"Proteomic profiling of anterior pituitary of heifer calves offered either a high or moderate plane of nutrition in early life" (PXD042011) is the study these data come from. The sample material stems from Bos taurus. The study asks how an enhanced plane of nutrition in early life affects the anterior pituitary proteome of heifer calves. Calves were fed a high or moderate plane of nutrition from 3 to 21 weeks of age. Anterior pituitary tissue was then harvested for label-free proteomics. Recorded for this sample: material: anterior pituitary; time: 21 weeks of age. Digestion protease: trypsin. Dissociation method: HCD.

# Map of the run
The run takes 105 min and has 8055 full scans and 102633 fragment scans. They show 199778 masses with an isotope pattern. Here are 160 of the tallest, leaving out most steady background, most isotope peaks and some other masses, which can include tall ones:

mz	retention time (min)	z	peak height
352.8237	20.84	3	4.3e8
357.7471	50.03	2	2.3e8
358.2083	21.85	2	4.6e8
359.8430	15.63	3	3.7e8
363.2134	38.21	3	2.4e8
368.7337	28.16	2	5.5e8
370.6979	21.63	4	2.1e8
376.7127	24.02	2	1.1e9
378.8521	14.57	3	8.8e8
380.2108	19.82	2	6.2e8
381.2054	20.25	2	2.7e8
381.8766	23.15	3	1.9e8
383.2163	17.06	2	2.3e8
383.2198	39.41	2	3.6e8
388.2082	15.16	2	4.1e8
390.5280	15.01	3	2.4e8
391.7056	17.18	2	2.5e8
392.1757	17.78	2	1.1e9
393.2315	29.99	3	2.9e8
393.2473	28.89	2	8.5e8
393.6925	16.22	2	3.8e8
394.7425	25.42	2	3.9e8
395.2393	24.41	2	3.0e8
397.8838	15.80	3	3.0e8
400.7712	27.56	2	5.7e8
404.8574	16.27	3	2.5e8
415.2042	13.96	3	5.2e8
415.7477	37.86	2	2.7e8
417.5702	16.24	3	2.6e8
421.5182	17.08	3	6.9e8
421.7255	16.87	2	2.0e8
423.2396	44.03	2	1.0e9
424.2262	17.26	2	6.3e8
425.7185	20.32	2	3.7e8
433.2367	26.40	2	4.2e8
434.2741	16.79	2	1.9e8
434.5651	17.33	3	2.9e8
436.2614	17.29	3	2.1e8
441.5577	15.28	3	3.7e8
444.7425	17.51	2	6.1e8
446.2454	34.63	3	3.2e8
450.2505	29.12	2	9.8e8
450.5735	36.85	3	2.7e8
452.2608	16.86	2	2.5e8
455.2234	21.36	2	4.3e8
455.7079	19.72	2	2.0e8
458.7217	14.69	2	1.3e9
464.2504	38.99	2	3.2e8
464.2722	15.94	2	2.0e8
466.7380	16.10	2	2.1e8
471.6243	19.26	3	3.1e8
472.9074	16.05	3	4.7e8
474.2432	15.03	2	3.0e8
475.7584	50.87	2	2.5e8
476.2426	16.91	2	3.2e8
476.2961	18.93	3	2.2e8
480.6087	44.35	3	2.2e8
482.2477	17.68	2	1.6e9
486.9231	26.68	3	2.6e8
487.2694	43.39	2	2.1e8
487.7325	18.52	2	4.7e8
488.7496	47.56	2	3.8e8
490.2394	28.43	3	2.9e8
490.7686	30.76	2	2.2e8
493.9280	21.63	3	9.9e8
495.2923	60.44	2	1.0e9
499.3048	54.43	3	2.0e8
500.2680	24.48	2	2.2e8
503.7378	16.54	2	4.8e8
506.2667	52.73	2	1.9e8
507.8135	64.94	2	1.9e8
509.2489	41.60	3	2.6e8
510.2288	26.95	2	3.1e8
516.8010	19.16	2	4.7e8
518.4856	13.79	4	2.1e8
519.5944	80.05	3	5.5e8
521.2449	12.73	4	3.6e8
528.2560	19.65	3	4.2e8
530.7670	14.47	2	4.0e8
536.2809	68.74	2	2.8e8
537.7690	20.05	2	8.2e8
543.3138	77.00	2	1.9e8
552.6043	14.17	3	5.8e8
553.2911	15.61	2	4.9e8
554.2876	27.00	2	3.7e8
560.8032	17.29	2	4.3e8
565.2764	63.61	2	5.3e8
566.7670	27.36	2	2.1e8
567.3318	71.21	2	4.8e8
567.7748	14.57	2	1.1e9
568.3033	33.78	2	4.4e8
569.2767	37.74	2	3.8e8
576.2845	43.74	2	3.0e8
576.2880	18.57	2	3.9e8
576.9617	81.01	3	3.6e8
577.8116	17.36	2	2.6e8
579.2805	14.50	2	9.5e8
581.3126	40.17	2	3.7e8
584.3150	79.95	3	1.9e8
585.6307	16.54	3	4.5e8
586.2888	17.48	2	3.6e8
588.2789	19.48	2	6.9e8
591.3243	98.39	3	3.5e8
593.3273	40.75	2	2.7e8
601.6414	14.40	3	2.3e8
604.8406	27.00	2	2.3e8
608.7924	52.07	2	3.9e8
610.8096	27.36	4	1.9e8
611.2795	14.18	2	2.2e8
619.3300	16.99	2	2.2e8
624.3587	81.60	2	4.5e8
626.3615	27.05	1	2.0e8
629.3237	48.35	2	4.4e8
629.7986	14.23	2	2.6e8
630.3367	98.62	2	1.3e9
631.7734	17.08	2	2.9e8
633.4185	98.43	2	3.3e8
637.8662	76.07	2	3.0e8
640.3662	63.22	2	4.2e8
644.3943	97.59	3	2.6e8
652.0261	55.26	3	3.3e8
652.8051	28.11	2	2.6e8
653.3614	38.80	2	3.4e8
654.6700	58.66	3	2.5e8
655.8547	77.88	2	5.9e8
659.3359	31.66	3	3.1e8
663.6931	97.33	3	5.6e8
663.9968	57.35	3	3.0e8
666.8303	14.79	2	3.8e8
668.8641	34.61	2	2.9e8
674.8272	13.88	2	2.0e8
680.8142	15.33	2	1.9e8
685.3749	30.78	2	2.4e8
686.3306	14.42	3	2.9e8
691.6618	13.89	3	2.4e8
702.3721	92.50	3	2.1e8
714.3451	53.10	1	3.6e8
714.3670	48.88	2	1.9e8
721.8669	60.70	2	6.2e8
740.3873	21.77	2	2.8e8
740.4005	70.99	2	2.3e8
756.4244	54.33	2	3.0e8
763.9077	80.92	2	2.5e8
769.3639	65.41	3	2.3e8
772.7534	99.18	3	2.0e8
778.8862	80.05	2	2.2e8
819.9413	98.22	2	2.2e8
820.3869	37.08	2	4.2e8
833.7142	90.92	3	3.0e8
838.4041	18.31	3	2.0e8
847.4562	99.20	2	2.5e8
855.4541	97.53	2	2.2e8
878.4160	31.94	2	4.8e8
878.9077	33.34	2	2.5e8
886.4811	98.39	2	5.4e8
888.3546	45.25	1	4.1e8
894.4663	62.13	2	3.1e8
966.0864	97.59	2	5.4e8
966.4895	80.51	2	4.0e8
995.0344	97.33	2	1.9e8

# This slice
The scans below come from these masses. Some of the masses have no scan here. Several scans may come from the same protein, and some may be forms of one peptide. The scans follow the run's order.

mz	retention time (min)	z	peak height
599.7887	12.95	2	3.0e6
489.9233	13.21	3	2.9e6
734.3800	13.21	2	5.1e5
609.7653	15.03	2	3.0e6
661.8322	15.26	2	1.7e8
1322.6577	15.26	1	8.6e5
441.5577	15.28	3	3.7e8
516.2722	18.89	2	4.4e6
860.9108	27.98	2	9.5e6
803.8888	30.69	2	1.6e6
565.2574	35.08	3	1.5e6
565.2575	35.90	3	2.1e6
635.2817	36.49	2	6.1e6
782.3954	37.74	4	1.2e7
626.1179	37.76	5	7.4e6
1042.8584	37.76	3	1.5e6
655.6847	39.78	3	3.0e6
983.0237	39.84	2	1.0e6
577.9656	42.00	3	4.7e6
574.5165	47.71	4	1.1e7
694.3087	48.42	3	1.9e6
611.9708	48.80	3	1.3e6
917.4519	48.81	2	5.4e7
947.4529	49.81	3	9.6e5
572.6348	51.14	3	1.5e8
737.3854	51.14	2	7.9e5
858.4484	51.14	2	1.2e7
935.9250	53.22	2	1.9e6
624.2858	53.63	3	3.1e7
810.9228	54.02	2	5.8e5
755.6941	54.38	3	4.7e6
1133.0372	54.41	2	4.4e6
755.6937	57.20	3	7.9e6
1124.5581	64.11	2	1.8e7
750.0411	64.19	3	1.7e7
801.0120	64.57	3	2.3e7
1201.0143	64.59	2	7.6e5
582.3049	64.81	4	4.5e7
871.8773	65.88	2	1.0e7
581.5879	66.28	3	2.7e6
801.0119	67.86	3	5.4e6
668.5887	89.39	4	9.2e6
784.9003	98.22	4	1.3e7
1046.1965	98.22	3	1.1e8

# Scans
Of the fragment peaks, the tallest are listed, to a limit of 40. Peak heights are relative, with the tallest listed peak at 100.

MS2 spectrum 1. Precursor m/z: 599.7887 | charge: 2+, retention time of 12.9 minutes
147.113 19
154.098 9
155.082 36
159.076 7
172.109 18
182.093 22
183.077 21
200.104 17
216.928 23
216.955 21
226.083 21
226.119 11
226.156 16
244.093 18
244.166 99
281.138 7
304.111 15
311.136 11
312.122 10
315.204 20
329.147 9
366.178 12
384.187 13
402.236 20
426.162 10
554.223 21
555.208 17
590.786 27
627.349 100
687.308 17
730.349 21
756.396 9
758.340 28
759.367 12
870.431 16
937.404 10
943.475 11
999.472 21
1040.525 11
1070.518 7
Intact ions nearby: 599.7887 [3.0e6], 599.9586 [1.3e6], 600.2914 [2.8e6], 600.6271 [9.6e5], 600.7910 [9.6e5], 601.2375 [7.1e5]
Likeliest peptide: QAENEPQSAPK
Estimated confidence: 0.99
From: Secretogranin-2 (SCG2, P20616)
Fragment assignments: 627.35 = y6 | 244.17 = y2 | 590.79 = parent-H2O²⁺ | 182.09 = b2-H2O | 999.47 = y9 | 183.08 = b2-NH3 | 226.08 = EN-H2O internal | 554.22 = b5-H2O | 402.24 = y4 | 315.20 = y3 | 147.11 = y1 | 244.09 = EN internal | 172.11 = a2 | 555.21 = b5-NH3 | 200.10 = b2 | 870.43 = y8 | 226.16 = y2-H2O | 384.19 = PQSA internal | 226.12 = PQ internal | 311.14 = b3-H2O | 937.40 = b9-H2O | 312.12 = b3-NH3 | 426.16 = b4-NH3 | 756.40 = y7 | 329.15 = b3 | 159.08 = SA internal | 1070.52 = y10

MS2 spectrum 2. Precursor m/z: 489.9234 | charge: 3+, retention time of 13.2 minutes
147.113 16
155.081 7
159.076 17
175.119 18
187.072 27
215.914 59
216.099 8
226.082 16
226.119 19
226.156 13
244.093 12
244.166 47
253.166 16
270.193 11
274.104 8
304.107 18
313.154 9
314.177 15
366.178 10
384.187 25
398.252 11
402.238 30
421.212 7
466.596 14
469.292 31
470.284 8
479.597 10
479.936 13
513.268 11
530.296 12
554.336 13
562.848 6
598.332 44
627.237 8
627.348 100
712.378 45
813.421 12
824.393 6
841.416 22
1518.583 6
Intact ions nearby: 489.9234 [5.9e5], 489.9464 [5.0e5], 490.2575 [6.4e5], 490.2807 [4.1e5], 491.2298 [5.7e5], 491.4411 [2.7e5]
Against scan 1, this peptide measures about 269.19 Da heavier. Shared peaks include that scan's y1, y2, y4 and y6. Shifted by that mass: that scan's b2 to 469.29 (b4 here), b3 to 598.33 (b5 here).
Likeliest peptide: LRQAENEPQSAPK
Estimated confidence: 0.99
From: Secretogranin-2 (SCG2, P20616)
Fragment assignments: 627.35 = y6 | 244.17 = y2 | 712.38 = b6 | 598.33 = b5 | 469.29 = b4 | 402.24 = y4 | 384.19 = PQSA internal | 841.42 = b7 | 226.12 = PQ internal | 159.08 = SA internal | 147.11 = y1 | 253.17 = b2-NH3 | 226.08 = EN-H2O internal | 314.18 = y6²⁺ | 226.16 = y2-H2O | 530.30 = y5 | 813.42 = a7 | 244.09 = EN internal | 398.25 = b3 | 270.19 = b2 | 513.27 = y5-NH3 | 313.15 = PQS internal | 216.10 = QS internal | 421.21 = b7²⁺ | 824.39 = b7-NH3

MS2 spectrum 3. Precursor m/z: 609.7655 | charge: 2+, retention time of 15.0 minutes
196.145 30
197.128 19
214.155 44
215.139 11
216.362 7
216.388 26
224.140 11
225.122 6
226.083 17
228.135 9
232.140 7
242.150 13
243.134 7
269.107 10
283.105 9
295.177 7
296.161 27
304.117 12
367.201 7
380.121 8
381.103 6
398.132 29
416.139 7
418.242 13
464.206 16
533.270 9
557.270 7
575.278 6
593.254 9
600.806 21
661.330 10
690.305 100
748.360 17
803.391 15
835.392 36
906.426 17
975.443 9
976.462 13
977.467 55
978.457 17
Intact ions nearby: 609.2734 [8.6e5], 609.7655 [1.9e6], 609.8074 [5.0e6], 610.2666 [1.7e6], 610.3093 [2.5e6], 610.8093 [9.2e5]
Likeliest peptide: ENGDLPESSRD
Estimated confidence: 0.99
From: Secretogranin-2 (SCG2, P20616)
Fragment assignments: 690.31 = y6 | 398.13 = b4-H2O | 226.08 = b2-H2O | 464.21 = y4 | 803.39 = y7 | 975.44 = y9 | 593.25 = y5 | 283.11 = b3-H2O | 557.27 = PESSR internal | 416.14 = b4

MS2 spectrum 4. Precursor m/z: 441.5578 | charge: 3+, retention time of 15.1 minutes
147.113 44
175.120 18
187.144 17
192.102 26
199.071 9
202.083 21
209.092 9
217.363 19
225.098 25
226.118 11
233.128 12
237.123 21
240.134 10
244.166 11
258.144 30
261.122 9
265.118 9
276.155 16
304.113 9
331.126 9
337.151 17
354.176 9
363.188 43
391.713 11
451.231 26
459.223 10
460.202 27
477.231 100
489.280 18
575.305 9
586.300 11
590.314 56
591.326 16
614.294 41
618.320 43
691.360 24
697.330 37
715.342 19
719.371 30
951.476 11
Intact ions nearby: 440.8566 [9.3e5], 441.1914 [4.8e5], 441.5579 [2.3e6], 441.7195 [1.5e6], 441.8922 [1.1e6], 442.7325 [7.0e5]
Likeliest peptide: ENKPYTLNSEK
Estimated confidence: 0.99
From: Secretogranin-2 (SCG2, P20616)
Fragment assignments: 477.23 = y4 | 590.31 = y5 | 147.11 = y1 | 363.19 = y3 | 614.29 = b5-H2O | 258.14 = y2-H2O | 460.20 = y4-NH3 | 451.23 = b4-H2O | 691.36 = y6 | 202.08 = NS internal | 237.12 = YT-CO internal | 715.34 = b6-H2O | 276.16 = y2 | 233.13 = PY-CO internal | 951.48 = y8 | 226.12 = b4-H2O²⁺ | 459.22 = y4-H2O | 354.18 = b3-H2O | 265.12 = YT internal | 261.12 = PY internal | 331.13 = NSE internal

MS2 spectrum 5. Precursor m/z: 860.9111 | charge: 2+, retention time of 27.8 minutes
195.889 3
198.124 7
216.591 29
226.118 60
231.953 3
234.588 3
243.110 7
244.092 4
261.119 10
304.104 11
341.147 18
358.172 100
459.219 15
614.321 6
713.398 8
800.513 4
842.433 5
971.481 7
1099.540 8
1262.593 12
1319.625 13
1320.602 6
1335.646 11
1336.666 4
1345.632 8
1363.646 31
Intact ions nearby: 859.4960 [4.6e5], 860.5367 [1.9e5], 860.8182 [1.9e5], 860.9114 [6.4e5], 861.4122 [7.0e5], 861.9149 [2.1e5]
Likeliest peptide: RTNEIVEEQYTPQN
Estimated confidence: 0.99
From: Secretogranin-2 (SCG2, P20616)
Fragment assignments: 358.17 = y3 | 226.12 = PQ internal | 1363.65 = b11 | 341.15 = y3-NH3 | 459.22 = y4 | 1262.59 = b10 | 1335.65 = a11 | 261.12 = y2 | 1345.63 = b11-H2O | 713.40 = b6 | 1099.54 = b9 | 243.11 = y2-H2O | 198.12 = PQ-CO internal | 971.48 = b8 | 614.32 = b5 | 842.43 = b7 | 244.09 = y2-NH3

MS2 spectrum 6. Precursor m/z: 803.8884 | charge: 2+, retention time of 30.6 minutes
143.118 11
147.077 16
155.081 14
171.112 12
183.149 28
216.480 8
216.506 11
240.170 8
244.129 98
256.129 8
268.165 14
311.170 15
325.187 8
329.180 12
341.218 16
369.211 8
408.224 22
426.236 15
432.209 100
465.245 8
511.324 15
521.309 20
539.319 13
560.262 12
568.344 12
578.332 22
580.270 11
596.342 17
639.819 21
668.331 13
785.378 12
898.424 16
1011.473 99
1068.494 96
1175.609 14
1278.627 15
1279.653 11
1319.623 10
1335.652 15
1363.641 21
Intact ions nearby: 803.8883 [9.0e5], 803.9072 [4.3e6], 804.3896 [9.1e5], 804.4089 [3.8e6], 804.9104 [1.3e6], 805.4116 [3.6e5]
Likeliest peptide: unknown

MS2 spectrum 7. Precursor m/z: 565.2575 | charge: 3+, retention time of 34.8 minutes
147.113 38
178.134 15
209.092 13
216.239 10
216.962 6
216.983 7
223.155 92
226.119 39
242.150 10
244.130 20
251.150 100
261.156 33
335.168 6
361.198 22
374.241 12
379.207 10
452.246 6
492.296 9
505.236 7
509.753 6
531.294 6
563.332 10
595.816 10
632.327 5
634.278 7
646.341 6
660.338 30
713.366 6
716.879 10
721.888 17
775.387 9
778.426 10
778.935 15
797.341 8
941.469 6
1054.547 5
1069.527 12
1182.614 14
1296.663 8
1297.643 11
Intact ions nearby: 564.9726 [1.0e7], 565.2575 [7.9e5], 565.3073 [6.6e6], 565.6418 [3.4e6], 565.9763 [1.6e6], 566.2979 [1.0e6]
Likeliest peptide: HMRFPPMYEENSR
Estimated confidence: 0.90
From: Secretogranin-2 (SCG2, P20616)
Fragment assignments: 797.34 = y6 | 634.28 = y5 | 505.24 = y4 | 335.17 = b5²⁺

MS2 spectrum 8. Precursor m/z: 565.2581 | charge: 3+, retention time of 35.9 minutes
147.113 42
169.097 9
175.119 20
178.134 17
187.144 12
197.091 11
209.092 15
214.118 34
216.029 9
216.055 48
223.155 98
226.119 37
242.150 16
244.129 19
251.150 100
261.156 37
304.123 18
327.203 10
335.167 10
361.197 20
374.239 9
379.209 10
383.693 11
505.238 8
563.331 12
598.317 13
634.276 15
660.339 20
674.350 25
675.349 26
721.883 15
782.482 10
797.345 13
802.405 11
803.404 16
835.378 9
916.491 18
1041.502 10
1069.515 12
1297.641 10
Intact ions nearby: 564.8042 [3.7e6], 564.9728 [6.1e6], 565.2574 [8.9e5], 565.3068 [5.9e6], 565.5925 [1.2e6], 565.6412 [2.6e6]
Same precursor as scan 7. Shared peaks include scan 7's b5²⁺, y4, y5 and y6.
Likeliest peptide: HMRFPPMYEENSR
Estimated confidence: 0.90
From: Secretogranin-2 (SCG2, P20616)
Fragment assignments: 175.12 = y1 | 634.28 = y5 | 797.35 = y6 | 383.69 = b6²⁺ | 335.17 = b5²⁺ | 505.24 = y4

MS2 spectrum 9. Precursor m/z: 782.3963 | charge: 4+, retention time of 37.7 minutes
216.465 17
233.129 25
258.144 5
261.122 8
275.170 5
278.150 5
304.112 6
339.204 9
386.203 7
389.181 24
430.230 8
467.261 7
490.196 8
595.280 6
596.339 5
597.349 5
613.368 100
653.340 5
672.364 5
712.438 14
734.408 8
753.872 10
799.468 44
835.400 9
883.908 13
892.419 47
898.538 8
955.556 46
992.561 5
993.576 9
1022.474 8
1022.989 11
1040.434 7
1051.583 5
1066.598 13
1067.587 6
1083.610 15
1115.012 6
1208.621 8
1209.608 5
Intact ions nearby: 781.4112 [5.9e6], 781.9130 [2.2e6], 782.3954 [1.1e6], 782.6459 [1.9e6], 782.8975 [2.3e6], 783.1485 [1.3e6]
Likeliest peptide: LRQQAHKEESSPDYNPYQGVSVPLQQK
Estimated confidence: 0.90
From: Secretogranin-2 (SCG2, P20616)
Fragment assignments: 613.37 = y5 | 892.42 = b15²⁺ | 955.56 = y9 | 799.47 = y7 | 233.13 = PY-CO internal | 389.18 = PYQ internal | 1083.61 = y10 | 712.44 = y6 | 883.91 = b15-NH3²⁺ | 1066.60 = y10-NH3 | 753.87 = b13²⁺ | 339.20 = PLQ internal | 835.40 = b14²⁺ | 261.12 = PY internal | 490.20 = PDYN internal | 898.54 = y8 | 1022.47 = b17²⁺ | 734.41 = b6 | 467.26 = PLQQ internal | 386.20 = y3-NH3 | 304.11 = ESS internal | 595.28 = b15³⁺ | 1115.01 = b19²⁺ | 597.35 = b5 | 275.17 = y2 | 596.34 = y5-NH3 | 258.14 = y2-NH3 | 672.36 = y12²⁺

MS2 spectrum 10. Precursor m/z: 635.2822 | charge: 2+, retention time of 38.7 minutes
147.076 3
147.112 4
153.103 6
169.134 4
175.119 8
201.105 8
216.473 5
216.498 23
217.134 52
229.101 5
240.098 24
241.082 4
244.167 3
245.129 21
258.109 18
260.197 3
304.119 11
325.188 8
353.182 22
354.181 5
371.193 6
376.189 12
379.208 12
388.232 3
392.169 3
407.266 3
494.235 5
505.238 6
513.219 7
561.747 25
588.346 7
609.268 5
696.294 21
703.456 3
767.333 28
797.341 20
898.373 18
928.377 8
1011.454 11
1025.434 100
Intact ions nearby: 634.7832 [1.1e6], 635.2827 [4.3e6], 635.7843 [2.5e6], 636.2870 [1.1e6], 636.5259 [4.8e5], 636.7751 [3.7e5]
Against scan 8, the neutral mass is about 424.20 Da lighter. Recurring here: that scan's y1, y4 and y6.
Likeliest peptide: FPPMYEENSR
Estimated confidence: 0.99
From: Secretogranin-2 (SCG2, P20616)
Fragment assignments: 1025.43 = y8 | 217.13 = a2 | 561.75 = y9²⁺ | 245.13 = b2 | 797.34 = y6 | 376.19 = y3 | 175.12 = y1 | 928.38 = y7 | 201.11 = PM-CO internal | 513.22 = y8²⁺ | 505.24 = y4 | 229.10 = PM internal

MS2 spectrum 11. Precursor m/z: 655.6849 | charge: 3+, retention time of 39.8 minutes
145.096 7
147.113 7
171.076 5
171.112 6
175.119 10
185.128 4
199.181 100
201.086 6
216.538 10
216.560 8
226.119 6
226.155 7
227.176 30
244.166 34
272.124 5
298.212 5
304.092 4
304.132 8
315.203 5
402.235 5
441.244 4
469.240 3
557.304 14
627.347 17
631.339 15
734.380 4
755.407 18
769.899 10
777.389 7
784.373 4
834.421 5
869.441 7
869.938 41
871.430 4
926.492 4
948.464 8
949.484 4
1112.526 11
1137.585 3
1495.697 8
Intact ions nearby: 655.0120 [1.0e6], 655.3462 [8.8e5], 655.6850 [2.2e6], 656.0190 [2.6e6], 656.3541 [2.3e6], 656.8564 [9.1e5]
Compared with scan 2, the neutral mass is about 497.28 Da heavier. Recurring here: scan 2's y1, y2, y4 and y6.
Likeliest peptide: IIAEALRQAENEPQSAPK
Estimated confidence: 0.99
From: Secretogranin-2 (SCG2, P20616)
Fragment assignments: 199.18 = a2 | 869.94 = y16²⁺ | 244.17 = y2 | 227.18 = b2 | 627.35 = y6 | 769.90 = y14²⁺ | 226.16 = y2-H2O | 147.11 = y1 | 226.12 = PQ internal | 201.09 = AE internal | 298.21 = b3 | 315.20 = y3 | 834.42 = y15²⁺ | 402.24 = y4 | 272.12 = AEA internal | 734.38 = y13²⁺ | 185.13 = IA internal

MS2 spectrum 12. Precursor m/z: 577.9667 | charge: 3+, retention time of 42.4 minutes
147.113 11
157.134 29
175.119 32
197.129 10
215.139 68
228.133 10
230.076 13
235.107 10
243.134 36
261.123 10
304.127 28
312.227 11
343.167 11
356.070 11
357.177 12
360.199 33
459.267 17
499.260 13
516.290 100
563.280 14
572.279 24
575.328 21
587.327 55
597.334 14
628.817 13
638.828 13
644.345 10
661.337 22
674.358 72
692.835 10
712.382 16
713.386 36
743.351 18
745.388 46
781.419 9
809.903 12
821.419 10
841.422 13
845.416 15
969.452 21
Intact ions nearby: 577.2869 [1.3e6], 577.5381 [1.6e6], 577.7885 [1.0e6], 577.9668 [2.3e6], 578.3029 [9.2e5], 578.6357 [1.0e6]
Likeliest peptide: LENVQRFPSPEM[Oxidation]IR
Estimated confidence: 0.99
From: Secretogranin-2 (SCG2, P20616)
Fragment assignments: 215.14 = a2 | 745.39 = y12²⁺ | 713.39 = y12-CH4SO²⁺ | 243.13 = b2 | 175.12 = y1 | 661.34 = y5 | 845.42 = y7 | 597.33 = y5-CH4SO | 638.83 = y10²⁺ | 357.18 = b3 | 809.90 = y13²⁺ | 781.42 = y7-CH4SO
Looks chimeric with: RLTGFHETSNINDFSAGVANR, charge 4, m/z 577.29; its peaks: 360.20 = y3 | 459.27 = y4 | 516.29 = y5 | 575.33 = b5 | 587.33 = y6 | 674.36 = y7

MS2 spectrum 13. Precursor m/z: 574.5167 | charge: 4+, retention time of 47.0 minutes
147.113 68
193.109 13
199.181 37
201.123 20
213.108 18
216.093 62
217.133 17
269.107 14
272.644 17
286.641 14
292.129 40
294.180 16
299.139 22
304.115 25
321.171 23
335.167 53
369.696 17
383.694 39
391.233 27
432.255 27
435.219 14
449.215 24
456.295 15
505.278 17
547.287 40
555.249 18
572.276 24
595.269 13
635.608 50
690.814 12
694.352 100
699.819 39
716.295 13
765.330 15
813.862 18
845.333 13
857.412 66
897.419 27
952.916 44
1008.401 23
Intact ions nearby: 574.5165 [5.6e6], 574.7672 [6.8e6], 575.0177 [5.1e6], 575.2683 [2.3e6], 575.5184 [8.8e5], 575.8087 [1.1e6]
Likeliest peptide: HMRFPPMYEENSRDNPFK
Estimated confidence: 0.99
From: Secretogranin-2 (SCG2, P20616)
Fragment assignments: 147.11 = y1 | 335.17 = b5²⁺ | 635.61 = b15³⁺ | 952.92 = b15²⁺ | 699.82 = y11²⁺ | 383.69 = b6²⁺ | 897.42 = b7 | 391.23 = y3 | 572.28 = b4 | 449.22 = b7²⁺ | 813.86 = y13²⁺ | 213.11 = b3²⁺ | 555.25 = b4-NH3 | 505.28 = y4 | 294.18 = y2 | 765.33 = y12²⁺ | 435.22 = MRF internal | 286.64 = b4²⁺ | 269.11 = b2 | 595.27 = b9²⁺ | 690.81 = y11-H2O²⁺

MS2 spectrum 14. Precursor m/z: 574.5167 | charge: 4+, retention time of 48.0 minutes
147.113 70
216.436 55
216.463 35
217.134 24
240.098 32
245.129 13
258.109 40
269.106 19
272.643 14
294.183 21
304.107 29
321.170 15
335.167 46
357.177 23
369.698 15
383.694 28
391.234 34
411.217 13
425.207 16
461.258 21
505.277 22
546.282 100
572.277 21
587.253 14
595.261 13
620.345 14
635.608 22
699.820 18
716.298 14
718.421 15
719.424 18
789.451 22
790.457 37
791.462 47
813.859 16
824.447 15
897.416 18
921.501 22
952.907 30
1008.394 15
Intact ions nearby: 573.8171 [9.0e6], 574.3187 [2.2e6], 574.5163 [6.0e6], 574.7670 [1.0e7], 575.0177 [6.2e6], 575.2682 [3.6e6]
Same precursor as scan 13. Recurring here: scan 13's b15²⁺, b15³⁺, y1, y2, y3, y4, y11²⁺ and y13²⁺.
Likeliest peptide: HMRFPPMYEENSRDNPFK
Estimated confidence: 0.99
From: Secretogranin-2 (SCG2, P20616)
Fragment assignments: 147.11 = y1 | 335.17 = b5²⁺ | 391.23 = y3 | 952.91 = b15²⁺ | 383.69 = b6²⁺ | 505.28 = y4 | 635.61 = b15³⁺ | 572.28 = b4 | 294.18 = y2 | 269.11 = b2 | 699.82 = y11²⁺ | 897.42 = b7 | 813.86 = y13²⁺ | 425.21 = b3 | 595.26 = b9²⁺

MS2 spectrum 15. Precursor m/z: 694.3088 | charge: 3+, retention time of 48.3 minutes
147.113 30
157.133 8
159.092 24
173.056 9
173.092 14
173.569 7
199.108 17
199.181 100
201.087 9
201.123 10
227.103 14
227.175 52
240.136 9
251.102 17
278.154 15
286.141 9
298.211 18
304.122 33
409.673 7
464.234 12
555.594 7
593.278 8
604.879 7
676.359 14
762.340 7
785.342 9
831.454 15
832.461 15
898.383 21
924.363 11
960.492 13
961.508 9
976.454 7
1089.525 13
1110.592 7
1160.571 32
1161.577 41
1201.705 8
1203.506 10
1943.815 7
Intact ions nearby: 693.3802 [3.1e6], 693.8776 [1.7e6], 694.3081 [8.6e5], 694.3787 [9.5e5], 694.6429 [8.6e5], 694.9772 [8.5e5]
Likeliest peptide: GDLPESSRDSLSEDEWMK
Estimated confidence: 0.90
From: Secretogranin-2 (SCG2, P20616)
Fragment assignments: 147.11 = y1 | 159.09 = imm. W | 898.38 = y15²⁺ | 278.15 = y2 | 464.23 = y3 | 924.36 = y7 | 286.14 = b3 | 173.06 = b2 | 785.34 = y13²⁺ | 593.28 = y4

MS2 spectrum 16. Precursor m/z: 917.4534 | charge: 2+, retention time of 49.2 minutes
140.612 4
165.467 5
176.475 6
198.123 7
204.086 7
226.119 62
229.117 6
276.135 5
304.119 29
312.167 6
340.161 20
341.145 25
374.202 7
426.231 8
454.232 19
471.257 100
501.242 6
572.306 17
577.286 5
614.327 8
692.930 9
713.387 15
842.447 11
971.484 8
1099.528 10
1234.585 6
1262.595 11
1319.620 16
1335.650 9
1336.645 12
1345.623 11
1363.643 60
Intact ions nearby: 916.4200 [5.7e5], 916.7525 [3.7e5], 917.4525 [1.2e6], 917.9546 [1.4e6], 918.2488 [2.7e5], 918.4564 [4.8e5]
Compared with scan 5, this peptide measures about 113.08 Da heavier. Shared peaks include that scan's b5, b6, b7, b8, b9, b10 and b11. Shifted by that mass: that scan's y2 to 374.20 (y3 here), y3 to 471.26 (y4 here), y4 to 572.31 (y5 here).
Likeliest peptide: RTNEIVEEQYTPQNL
Estimated confidence: 0.99
From: Secretogranin-2 (SCG2, P20616)
Fragment assignments: 471.26 = y4 | 226.12 = PQ internal | 1363.64 = b11 | 340.16 = PQN internal | 454.23 = y4-NH3 | 572.31 = y5 | 713.39 = b6 | 1336.65 = a11 M+1 | 1345.62 = b11-H2O | 842.45 = b7 | 1262.60 = b10 | 1099.53 = b9 | 1335.65 = a11 | 971.48 = b8 | 614.33 = b5 | 374.20 = y3 | 198.12 = PQ-CO internal | 501.24 = b4 | 229.12 = y2-NH3

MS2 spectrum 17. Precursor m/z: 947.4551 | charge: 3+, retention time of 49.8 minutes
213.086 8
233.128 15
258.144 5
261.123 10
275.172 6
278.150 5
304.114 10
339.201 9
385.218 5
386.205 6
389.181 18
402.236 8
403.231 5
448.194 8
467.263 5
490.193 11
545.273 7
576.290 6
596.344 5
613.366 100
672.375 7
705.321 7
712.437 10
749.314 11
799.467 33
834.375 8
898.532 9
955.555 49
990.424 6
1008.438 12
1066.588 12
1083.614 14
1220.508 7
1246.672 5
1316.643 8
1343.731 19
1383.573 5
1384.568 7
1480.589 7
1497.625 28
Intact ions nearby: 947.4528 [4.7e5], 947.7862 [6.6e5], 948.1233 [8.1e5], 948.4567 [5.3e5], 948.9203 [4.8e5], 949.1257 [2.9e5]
Relative to scan 9, this peptide measures about 286.21 Da lighter. Recurring here: scan 9's y2, y5, y6, y7, y8, y9, y10 and y12²⁺. Moved by the same mass, divided by the ion's charge: scan 9's b6 to 448.19 (b4 here), b15²⁺ to 749.31 (b13²⁺ here).
Likeliest peptide: [Gln->pyro-Glu]-QQAHKEESSPDYNPYQGVSVPLQQK
Estimated confidence: 0.99
From: Secretogranin-2 (SCG2, P20616)
Fragment assignments: 613.37 = y5 | 955.56 = y9 | 799.47 = y7 | 1497.63 = b13 | 1343.73 = y12 | 389.18 = PYQ internal | 233.13 = PY-CO internal | 1083.61 = y10 | 1008.44 = b9 | 1066.59 = y10-NH3 | 749.31 = b13²⁺ | 490.19 = PDYN internal | 261.12 = PY internal | 712.44 = y6 | 304.11 = ESS internal | 898.53 = y8 | 339.20 = PLQ internal | 213.09 = PD internal | 834.38 = b7 | 448.19 = b4 | 1220.51 = b11 | 1384.57 = b12 M+1 | 672.38 = y12²⁺ | 545.27 = PYQGV internal | 705.32 = b6 | 1480.59 = b13-NH3 | 990.42 = b9-H2O | 275.17 = y2 | 386.21 = y3-NH3 | 576.29 = b5 | 385.22 = y3-H2O | 467.26 = PLQQ internal | 403.23 = y3 | 596.34 = y5-NH3 | 258.14 = y2-NH3 | 1383.57 = b12 | 1246.67 = y11

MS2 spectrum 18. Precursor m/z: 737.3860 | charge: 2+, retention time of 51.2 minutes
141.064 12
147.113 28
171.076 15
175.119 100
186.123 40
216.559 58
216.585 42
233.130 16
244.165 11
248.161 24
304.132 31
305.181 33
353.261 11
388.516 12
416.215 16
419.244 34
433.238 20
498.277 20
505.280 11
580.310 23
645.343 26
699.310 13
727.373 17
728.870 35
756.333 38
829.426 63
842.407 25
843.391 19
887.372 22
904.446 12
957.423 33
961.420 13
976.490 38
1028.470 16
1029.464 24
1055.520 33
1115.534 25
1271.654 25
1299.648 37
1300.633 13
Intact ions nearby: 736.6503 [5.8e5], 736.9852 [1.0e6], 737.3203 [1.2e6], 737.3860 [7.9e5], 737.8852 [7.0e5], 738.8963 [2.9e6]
Likeliest peptide: NVQRFPSPEMIR
Estimated confidence: 0.75
Alternatives: anything else (0.25)
From: Secretogranin-2 (SCG2, P20616), if the peptide is right
Fragment assignments: 175.12 = y1 | 829.43 = b7 | 186.12 = a2 | 976.49 = y8 | 1299.65 = b11 | 728.87 = parent-NH3²⁺ | 419.24 = y3 | 1055.52 = b9 | 645.34 = b5 | 1271.65 = a11 | 498.28 = b4

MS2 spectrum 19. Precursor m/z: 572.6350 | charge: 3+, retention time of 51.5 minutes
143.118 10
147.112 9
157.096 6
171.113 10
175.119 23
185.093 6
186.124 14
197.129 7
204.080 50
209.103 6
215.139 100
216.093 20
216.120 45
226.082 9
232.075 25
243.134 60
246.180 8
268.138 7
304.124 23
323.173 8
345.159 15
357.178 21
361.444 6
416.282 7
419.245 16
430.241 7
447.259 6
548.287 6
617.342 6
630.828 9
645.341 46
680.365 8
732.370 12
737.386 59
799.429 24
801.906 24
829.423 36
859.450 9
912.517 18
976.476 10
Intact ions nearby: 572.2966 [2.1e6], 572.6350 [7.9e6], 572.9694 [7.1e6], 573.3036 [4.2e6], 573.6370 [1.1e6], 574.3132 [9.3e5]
Compared with scan 12, the neutral mass is about 16.00 Da lighter. Recurring here: that scan's b2, b3 and y1. Moved by the same mass, divided by the ion's charge: scan 12's y5 to 645.34, y7 to 829.42, y10²⁺ to 630.83, y12²⁺ to 737.39, y13²⁺ to 801.91.
Likeliest peptide: LENVQRFPSPEMIR
Estimated confidence: 0.99
From: Secretogranin-2 (SCG2, P20616)
Fragment assignments: 215.14 = a2 | 243.13 = b2 | 737.39 = y12²⁺ | 645.34 = y5 | 829.42 = y7 | 801.91 = y13²⁺ | 175.12 = y1 | 357.18 = b3 | 419.25 = y3 | 732.37 = y6 | 630.83 = y10²⁺ | 323.17 = y5²⁺ | 680.37 = y11²⁺ | 185.09 = PS internal | 157.10 = PS-CO internal | 548.29 = y4

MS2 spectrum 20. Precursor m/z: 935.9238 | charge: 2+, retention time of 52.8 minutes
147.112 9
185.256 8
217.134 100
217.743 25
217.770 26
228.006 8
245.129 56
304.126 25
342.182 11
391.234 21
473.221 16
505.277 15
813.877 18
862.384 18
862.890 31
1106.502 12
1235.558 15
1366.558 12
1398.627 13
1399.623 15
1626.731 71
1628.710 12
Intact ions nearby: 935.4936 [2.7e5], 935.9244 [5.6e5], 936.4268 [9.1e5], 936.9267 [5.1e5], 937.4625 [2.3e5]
Compared with scan 13, the neutral mass is about 424.20 Da lighter. Shared peaks include that scan's y1, y3, y4 and y13²⁺. Moved by the same mass: scan 13's b7 to 473.22 (b4 here).
Likeliest peptide: FPPMYEENSRDNPFK
Estimated confidence: 0.99
From: Secretogranin-2 (SCG2, P20616)
Fragment assignments: 217.13 = a2 | 1626.73 = y13 | 245.13 = b2 | 862.89 = y14²⁺ M+1 | 391.23 = y3 | 862.38 = y14²⁺ | 813.88 = y13²⁺ | 473.22 = b4 | 1399.62 = y11 M+1 | 505.28 = y4 | 1235.56 = y10 | 1398.63 = y11 | 1366.56 = b11 | 1106.50 = y9 | 342.18 = b3 | 147.11 = y1

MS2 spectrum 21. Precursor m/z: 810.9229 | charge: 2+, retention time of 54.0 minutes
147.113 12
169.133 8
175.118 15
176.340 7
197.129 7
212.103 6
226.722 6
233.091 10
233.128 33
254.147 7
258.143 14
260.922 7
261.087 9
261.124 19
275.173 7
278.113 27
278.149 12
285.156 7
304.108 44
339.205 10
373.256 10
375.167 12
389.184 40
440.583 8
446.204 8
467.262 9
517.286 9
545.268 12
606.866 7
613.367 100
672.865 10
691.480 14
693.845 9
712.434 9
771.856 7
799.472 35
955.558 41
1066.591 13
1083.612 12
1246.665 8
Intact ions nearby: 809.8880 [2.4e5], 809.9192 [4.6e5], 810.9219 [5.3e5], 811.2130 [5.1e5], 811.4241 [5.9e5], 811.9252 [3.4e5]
Relative to scan 9, the neutral mass is about 1505.72 Da lighter. Recurring here: that scan's y2, y5, y6, y7, y9 and y10.
Likeliest peptide: YNPYQGVSVPLQQK
Estimated confidence: 0.99
From: Secretogranin-2 (SCG2, P20616)
Fragment assignments: 613.37 = y5 | 955.56 = y9 | 389.18 = PYQ internal | 799.47 = y7 | 233.13 = PY-CO internal | 278.11 = b2 | 261.12 = PY internal | 258.14 = y2-NH3 | 1066.59 = y10-NH3 | 147.11 = y1 | 375.17 = b3 | 545.27 = PYQGV internal | 1083.61 = y10 | 339.21 = PLQ internal | 712.43 = y6 | 467.26 = PLQQ internal | 261.09 = b2-NH3 | 169.13 = VP-CO internal | 446.20 = PYQG internal | 1246.67 = y11 | 275.17 = y2 | 285.16 = QGV internal | 197.13 = VP internal | 212.10 = NP internal

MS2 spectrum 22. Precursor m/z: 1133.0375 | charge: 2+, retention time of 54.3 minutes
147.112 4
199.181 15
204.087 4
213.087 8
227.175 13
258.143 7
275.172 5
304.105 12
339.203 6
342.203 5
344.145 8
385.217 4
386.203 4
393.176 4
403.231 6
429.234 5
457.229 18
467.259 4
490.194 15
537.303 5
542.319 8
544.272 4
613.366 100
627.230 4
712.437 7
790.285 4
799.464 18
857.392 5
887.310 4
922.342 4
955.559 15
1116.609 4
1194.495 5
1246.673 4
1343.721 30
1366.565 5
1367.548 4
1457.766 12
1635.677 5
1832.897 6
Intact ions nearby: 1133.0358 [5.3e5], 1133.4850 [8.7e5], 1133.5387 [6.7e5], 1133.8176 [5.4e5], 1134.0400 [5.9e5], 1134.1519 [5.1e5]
Relative to scan 21, this peptide measures about 644.23 Da heavier. Shared peaks include scan 21's y1, y2, y5, y6, y7, y9 and y11. Shifted by that mass: that scan's b2 to 922.34 (b8 here).
Likeliest peptide: EESSPDYNPYQGVSVPLQQK
Estimated confidence: 0.99
From: Secretogranin-2 (SCG2, P20616)
Fragment assignments: 613.37 = y5 | 1343.72 = y12 | 799.46 = y7 | 955.56 = y9 | 490.19 = PDYN internal | 1457.77 = y13 | 542.32 = y10²⁺ | 213.09 = PD internal | 258.14 = y2-NH3 | 712.44 = y6 | 403.23 = y3 | 339.20 = PLQ internal | 1832.90 = y16 | 275.17 = y2 | 1635.68 = b15-NH3 | 627.23 = b6-H2O | 1367.55 = b12 | 922.34 = b8 | 467.26 = PLQQ internal | 385.22 = y3-H2O | 790.29 = b7-H2O | 1246.67 = y11 | 386.20 = y3-NH3 | 147.11 = y1
Looks chimeric with: LLDDISNGYDDSEEGGHTLGDSSYSYETTEK, charge 3, m/z 1133.15; its peaks: 227.18 = b2 | 342.20 = b3 | 457.23 = b4 | 857.39 = y7 | 1366.57 = y12

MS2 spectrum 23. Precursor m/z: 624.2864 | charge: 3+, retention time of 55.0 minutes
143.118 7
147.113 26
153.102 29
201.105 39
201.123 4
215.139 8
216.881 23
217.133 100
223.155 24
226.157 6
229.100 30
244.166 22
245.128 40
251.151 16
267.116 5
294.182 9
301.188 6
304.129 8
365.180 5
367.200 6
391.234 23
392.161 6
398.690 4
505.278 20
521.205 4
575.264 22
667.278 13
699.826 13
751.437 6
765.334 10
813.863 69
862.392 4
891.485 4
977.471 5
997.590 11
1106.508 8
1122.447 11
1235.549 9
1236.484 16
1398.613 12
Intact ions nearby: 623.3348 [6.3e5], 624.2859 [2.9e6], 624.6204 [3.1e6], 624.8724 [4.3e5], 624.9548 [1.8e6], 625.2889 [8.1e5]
Same neutral mass as scan 20, in a different charge state, but 2 min later. Shared peaks include scan 20's y1, y3, y4, y9, y10, y11, y13²⁺ and y14²⁺.
Likeliest peptide: FPPMYEENSRDNPFK
Estimated confidence: 0.99
From: Secretogranin-2 (SCG2, P20616)
Fragment assignments: 217.13 = a2 | 813.86 = y13²⁺ | 245.13 = b2 | 201.11 = PM-CO internal | 229.10 = PM internal | 147.11 = y1 | 391.23 = y3 | 575.26 = y14³⁺ | 505.28 = y4 | 699.83 = y11²⁺ | 1398.61 = y11 | 765.33 = b6 | 294.18 = y2 | 1235.55 = y10 | 1106.51 = y9 | 392.16 = PMY internal | 977.47 = y8 | 862.39 = y14²⁺ | 521.21 = PMYE internal

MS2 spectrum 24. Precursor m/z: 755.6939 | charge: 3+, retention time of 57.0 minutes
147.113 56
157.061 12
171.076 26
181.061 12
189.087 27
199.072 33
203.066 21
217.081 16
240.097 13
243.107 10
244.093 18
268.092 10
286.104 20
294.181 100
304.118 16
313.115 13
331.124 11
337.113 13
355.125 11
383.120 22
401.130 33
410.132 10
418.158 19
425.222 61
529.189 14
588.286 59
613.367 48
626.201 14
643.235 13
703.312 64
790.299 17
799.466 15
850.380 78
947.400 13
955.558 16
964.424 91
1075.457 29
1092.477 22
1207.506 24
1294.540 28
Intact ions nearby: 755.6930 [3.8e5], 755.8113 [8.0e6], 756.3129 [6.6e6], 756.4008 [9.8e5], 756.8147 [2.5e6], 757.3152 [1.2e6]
The same neutral mass as scan 22, in a different charge state, but 3 min later. Recurring here: scan 22's y1, y5, y7 and y9.
Likeliest peptide: EESSPDYNPYQGVSVPLQQK
Estimated confidence: 0.60
Alternatives: anything else (0.40)
From: Secretogranin-2 (SCG2, P20616), if the peptide is right
Fragment assignments: 147.11 = y1 | 613.37 = y5 | 790.30 = b7-H2O | 955.56 = y9 | 799.47 = y7

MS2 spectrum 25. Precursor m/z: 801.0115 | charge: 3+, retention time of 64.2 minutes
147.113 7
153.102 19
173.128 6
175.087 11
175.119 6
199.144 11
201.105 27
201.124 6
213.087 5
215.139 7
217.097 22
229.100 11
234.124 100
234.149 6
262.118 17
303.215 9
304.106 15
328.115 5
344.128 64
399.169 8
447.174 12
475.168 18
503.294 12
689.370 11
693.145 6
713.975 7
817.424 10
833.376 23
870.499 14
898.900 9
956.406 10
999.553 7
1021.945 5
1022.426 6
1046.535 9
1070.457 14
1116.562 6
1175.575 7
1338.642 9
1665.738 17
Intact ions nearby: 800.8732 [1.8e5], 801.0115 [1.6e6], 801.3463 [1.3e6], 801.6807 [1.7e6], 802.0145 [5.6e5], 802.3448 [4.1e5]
Likeliest peptide: NFPMDMPDDYETQQWAERK
Estimated confidence: 0.99
From: Secretogranin-2 (SCG2, P20616)
Fragment assignments: 234.12 = a2 | 344.13 = PMD internal | 201.11 = PM-CO internal | 833.38 = y13²⁺ | 475.17 = PMDM internal | 262.12 = b2 | 1665.74 = y13 | 1070.46 = y17²⁺ | 503.29 = y4 | 229.10 = PM internal | 689.37 = y5 | 956.41 = y15²⁺ | 817.42 = y6 | 303.22 = y2 | 1338.64 = y10 | 1046.54 = y8 | 898.90 = y14²⁺ | 1175.58 = y9 | 713.98 = y17³⁺ | 147.11 = y1 | 328.12 = PDD internal | 213.09 = PD internal

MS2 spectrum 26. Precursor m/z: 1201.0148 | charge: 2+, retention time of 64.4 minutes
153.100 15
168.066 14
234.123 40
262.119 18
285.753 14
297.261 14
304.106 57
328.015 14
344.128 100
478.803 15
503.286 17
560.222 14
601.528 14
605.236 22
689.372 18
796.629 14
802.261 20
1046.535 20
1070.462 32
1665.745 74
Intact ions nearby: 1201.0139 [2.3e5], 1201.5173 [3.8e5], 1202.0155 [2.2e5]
Same neutral mass as scan 25, in a different charge state and at about the same time. The peaks in common include scan 25's b2, y4, y5, y8, y13 and y17²⁺.
Likeliest peptide: NFPMDMPDDYETQQWAERK
Estimated confidence: 0.90
From: Secretogranin-2 (SCG2, P20616)
Fragment assignments: 344.13 = PMD internal | 1665.75 = y13 | 234.12 = a2 | 1070.46 = y17²⁺ | 605.24 = b5 | 1046.54 = y8 | 262.12 = b2 | 689.37 = y5 | 503.29 = y4

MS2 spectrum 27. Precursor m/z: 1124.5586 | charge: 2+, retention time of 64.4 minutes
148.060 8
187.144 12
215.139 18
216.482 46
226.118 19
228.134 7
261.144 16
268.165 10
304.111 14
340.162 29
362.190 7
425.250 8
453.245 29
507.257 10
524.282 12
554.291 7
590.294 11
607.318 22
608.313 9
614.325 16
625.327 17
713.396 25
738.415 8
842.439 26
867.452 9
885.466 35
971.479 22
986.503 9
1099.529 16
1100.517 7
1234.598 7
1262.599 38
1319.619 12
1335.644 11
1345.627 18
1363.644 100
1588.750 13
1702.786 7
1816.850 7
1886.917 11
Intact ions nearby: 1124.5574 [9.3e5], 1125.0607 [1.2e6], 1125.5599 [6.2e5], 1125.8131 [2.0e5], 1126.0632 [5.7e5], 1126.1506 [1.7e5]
Against scan 16, this peptide measures about 414.21 Da heavier. Recurring here: that scan's b5, b6, b7, b8, b9, b10 and b11. Moved by the same mass: scan 16's y4 to 885.47 (y8 here), y5 to 986.50 (y9 here).
Likeliest peptide: RTNEIVEEQYTPQNLATLE
Estimated confidence: 0.99
From: Secretogranin-2 (SCG2, P20616)
Fragment assignments: 1363.64 = b11 | 1262.60 = b10 | 885.47 = y8 | 340.16 = PQN internal | 453.25 = PQNL internal | 842.44 = b7 | 713.40 = b6 | 971.48 = b8 | 226.12 = PQ internal | 215.14 = TL internal | 1345.63 = b11-H2O | 625.33 = PQNLAT internal | 1099.53 = b9 | 261.14 = y2 | 614.33 = b5 | 1588.75 = b13 | 524.28 = PQNLA internal | 187.14 = TL-CO internal | 1886.92 = b16 | 1335.64 = a11 | 867.45 = y8-H2O | 986.50 = y9 | 148.06 = y1 | 1702.79 = b14 | 228.13 = NL internal | 1234.60 = a10 | 362.19 = y3

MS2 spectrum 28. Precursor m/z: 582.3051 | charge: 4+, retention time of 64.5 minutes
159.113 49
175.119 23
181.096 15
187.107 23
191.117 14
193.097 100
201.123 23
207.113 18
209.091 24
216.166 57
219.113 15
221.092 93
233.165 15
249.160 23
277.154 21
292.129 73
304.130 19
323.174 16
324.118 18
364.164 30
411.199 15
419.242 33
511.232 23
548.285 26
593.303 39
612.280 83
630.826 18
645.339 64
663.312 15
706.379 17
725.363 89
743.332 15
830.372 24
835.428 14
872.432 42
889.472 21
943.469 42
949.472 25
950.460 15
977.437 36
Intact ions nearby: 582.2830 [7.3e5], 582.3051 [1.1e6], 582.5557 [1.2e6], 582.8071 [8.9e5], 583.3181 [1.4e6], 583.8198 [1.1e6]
Against scan 19, this peptide measures about 610.31 Da heavier. The peaks in common include scan 19's y1, y3, y4, y5, y5²⁺ and y10²⁺.
Likeliest peptide: EPDLRLENVQRFPSPEMIR
Estimated confidence: 0.90
From: Secretogranin-2 (SCG2, P20616)
Fragment assignments: 645.34 = y5 | 593.30 = b5-H2O | 419.24 = y3 | 548.29 = y4 | 949.47 = b8-H2O | 209.09 = b2-H2O | 175.12 = y1 | 630.83 = y10²⁺ | 324.12 = b3-H2O | 706.38 = b6-H2O | 323.17 = y5²⁺ | 950.46 = b8-NH3 | 835.43 = b7-H2O

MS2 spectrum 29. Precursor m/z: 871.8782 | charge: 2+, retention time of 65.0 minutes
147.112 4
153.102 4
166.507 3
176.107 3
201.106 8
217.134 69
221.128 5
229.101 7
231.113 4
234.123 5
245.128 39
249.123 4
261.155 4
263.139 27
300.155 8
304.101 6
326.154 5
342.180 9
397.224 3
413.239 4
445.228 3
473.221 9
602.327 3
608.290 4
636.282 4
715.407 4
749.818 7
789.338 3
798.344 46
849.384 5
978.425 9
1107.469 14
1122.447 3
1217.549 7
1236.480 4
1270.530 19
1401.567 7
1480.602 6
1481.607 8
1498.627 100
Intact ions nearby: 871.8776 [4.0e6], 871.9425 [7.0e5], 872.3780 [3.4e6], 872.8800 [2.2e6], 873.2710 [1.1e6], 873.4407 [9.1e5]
Compared with scan 20, this peptide measures about 128.09 Da lighter. Shared peaks include that scan's b2, b3 and b4. Moved by the same mass: that scan's y3 to 263.14 (y2 here), y9 to 978.43 (y8 here), y10 to 1107.47 (y9 here), y11 to 1270.53 (y10 here), y13 to 1498.63 (y12 here).
Likeliest peptide: FPPMYEENSRDNPF
Estimated confidence: 0.99
From: Secretogranin-2 (SCG2, P20616)
Fragment assignments: 1498.63 = y12 | 217.13 = a2 | 798.34 = y13²⁺ | 245.13 = b2 | 263.14 = y2 | 1270.53 = y10 | 1107.47 = y9 | 978.43 = y8 | 342.18 = b3 | 473.22 = b4 | 201.11 = PM-CO internal | 1481.61 = y12-NH3 | 229.10 = PM internal | 1401.57 = y11 | 749.82 = y12²⁺ | 1480.60 = b12 | 849.38 = y7 | 326.15 = PPM internal | 636.28 = b5 | 608.29 = a5 | 789.34 = b13²⁺ | 445.23 = a4

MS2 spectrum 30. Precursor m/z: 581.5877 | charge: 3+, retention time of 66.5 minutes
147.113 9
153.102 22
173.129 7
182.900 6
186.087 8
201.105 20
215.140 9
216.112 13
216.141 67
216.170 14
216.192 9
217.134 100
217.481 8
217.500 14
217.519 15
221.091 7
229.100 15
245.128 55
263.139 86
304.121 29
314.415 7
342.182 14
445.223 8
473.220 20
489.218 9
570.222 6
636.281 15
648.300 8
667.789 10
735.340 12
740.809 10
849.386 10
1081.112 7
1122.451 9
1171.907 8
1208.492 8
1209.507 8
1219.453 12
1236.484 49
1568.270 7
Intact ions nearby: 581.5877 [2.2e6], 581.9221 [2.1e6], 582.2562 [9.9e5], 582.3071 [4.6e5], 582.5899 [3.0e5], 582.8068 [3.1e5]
The same neutral mass as scan 29, at another charge. Shared peaks include scan 29's b2, b3, b4, b5, y2 and y7.
Likeliest peptide: FPPMYEENSRDNPF
Estimated confidence: 0.98
From: Secretogranin-2 (SCG2, P20616)
Fragment assignments: 217.13 = a2 | 263.14 = y2 | 245.13 = b2 | 201.11 = PM-CO internal | 473.22 = b4 | 636.28 = b5 | 229.10 = PM internal | 342.18 = b3 | 735.34 = y6 | 849.39 = y7 | 740.81 = b12²⁺ | 489.22 = PPMY internal | 648.30 = y5 | 445.22 = a4

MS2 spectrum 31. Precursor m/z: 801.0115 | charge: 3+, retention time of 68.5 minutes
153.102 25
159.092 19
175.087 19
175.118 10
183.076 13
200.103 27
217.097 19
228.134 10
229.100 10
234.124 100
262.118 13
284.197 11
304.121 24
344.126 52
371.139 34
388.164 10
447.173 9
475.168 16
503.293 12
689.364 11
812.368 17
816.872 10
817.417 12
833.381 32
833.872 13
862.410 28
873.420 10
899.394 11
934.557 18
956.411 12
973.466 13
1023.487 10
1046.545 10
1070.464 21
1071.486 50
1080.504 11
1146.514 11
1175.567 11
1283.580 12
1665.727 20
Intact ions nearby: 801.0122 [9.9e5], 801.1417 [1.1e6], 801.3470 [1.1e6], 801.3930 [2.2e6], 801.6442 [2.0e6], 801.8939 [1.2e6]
The same precursor as scan 25, but 4 min later. Shared peaks include scan 25's y5, y6, y8, y9, y13, y13²⁺, y15²⁺ and y17²⁺.
Likeliest peptide: NFPMDMPDDYETQQWAERK
Estimated confidence: 0.90
From: Secretogranin-2 (SCG2, P20616)
Fragment assignments: 234.12 = a2 | 344.13 = PMD internal | 833.38 = y13²⁺ | 1070.46 = y17²⁺ | 1665.73 = y13 | 159.09 = imm. W | 475.17 = PMDM internal | 262.12 = b2 | 817.42 = y6 | 503.29 = y4 | 956.41 = y15²⁺ | 689.36 = y5 | 1175.57 = y9 | 1046.55 = y8

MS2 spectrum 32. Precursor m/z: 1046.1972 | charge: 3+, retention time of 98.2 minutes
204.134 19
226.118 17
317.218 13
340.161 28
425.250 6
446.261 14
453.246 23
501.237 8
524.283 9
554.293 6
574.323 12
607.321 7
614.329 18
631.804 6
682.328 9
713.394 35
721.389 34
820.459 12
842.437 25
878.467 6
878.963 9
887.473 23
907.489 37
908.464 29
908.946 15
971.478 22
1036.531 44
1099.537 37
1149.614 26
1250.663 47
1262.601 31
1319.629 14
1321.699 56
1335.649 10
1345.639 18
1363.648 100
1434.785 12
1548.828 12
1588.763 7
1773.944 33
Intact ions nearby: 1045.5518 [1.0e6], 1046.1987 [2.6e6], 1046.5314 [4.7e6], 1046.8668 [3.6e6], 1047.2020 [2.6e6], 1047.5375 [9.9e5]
Relative to scan 27, this peptide measures about 888.47 Da heavier. The peaks in common include that scan's b5, b6, b7, b8, b9, b10, b11 and b13. Shifted by that mass: scan 27's y1 to 1036.53 (y9 here), y2 to 1149.61 (y10 here), y3 to 1250.66 (y11 here), y8 to 1773.94 (y16 here).
Likeliest peptide: RTNEIVEEQYTPQNLATLESVFQELGK
Estimated confidence: 0.99
From: Secretogranin-2 (SCG2, P20616)
Fragment assignments: 1363.65 = b11 | 1321.70 = y12 | 1250.66 = y11 | 1036.53 = y9 | 907.49 = y8 | 1099.54 = b9 | 713.39 = b6 | 721.39 = y6 | 1773.94 = y16 | 1262.60 = b10 | 340.16 = PQN internal | 1149.61 = y10 | 842.44 = b7 | 887.47 = y16²⁺ | 453.25 = PQNL internal | 971.48 = b8 | 204.13 = y2 | 1345.64 = b11-H2O | 614.33 = b5 | 226.12 = PQ internal | 446.26 = y4 | 317.22 = y3 | 1548.83 = y14 | 1434.79 = y13 | 574.32 = y5 | 820.46 = y7 | 1335.65 = a11 | 524.28 = PQNLA internal | 682.33 = b11²⁺ | 878.96 = y16-NH3²⁺ | 501.24 = b4 | 1588.76 = b13 | 631.80 = b10²⁺ | 878.47 = y16-H2O²⁺

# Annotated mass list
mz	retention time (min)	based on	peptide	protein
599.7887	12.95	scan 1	QAENEPQSAPK	SCG2
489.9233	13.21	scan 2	LRQAENEPQSAPK	SCG2
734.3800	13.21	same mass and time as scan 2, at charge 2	LRQAENEPQSAPK	SCG2
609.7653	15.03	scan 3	ENGDLPESSRD	SCG2
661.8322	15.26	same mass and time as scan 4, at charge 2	ENKPYTLNSEK	SCG2
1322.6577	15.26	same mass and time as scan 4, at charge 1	ENKPYTLNSEK	SCG2
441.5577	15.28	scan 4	ENKPYTLNSEK	SCG2
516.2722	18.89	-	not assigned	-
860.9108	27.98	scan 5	RTNEIVEEQYTPQN	SCG2
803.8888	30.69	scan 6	not assigned	-
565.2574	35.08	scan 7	HMRFPPMYEENSR	SCG2
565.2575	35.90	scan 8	HMRFPPMYEENSR	SCG2
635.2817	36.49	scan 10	FPPMYEENSR	SCG2
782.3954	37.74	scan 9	LRQQAHKEESSPDYNPYQGVSVPLQQK	SCG2
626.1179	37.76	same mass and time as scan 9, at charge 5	LRQQAHKEESSPDYNPYQGVSVPLQQK	SCG2
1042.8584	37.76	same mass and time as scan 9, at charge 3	LRQQAHKEESSPDYNPYQGVSVPLQQK	SCG2
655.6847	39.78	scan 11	IIAEALRQAENEPQSAPK	SCG2
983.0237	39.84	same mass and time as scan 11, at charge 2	IIAEALRQAENEPQSAPK	SCG2
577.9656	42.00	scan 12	LENVQRFPSPEM[Oxidation]IR	SCG2
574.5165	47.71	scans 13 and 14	HMRFPPMYEENSRDNPFK	SCG2
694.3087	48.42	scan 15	GDLPESSRDSLSEDEWMK	SCG2
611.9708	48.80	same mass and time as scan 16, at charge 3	RTNEIVEEQYTPQNL	SCG2
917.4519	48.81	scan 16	RTNEIVEEQYTPQNL	SCG2
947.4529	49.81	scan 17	[Gln->pyro-Glu]-QQAHKEESSPDYNPYQGVSVPLQQK	SCG2
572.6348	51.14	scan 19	LENVQRFPSPEMIR	SCG2
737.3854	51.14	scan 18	NVQRFPSPEMIR (uncertain)	SCG2, if the peptide is right
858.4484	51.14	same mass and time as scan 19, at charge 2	LENVQRFPSPEMIR	SCG2
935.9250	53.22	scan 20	FPPMYEENSRDNPFK	SCG2
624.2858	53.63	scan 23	FPPMYEENSRDNPFK	SCG2
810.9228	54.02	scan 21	YNPYQGVSVPLQQK	SCG2
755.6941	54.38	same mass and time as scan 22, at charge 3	EESSPDYNPYQGVSVPLQQK	SCG2
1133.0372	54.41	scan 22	EESSPDYNPYQGVSVPLQQK	SCG2
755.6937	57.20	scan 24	EESSPDYNPYQGVSVPLQQK (uncertain)	SCG2, if the peptide is right
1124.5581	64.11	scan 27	RTNEIVEEQYTPQNLATLE	SCG2
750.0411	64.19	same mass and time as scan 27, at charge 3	RTNEIVEEQYTPQNLATLE	SCG2
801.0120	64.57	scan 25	NFPMDMPDDYETQQWAERK	SCG2
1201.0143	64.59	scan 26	NFPMDMPDDYETQQWAERK	SCG2
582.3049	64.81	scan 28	EPDLRLENVQRFPSPEMIR	SCG2
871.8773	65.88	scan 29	FPPMYEENSRDNPF	SCG2
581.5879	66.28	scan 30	FPPMYEENSRDNPF	SCG2
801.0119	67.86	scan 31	NFPMDMPDDYETQQWAERK	SCG2
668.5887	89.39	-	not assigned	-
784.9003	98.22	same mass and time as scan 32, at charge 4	RTNEIVEEQYTPQNLATLESVFQELGK	SCG2
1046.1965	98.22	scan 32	RTNEIVEEQYTPQNLATLESVFQELGK	SCG2

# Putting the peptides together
- Scans 1, 2, 3, 4, 5, 7, 8, 9, 10, 11, 12, 13, 14, 15, 16, 17, 19, 20, 21, 22, 23, 25, 26, 27, 28, 29, 30, 31 and 32: 22 peptides of Secretogranin-2 (SCG2, P20616). These scans cover residues 39-57, 65-159 and 162-206 of its 613 residues. Scans 18 and 24 may belong here too.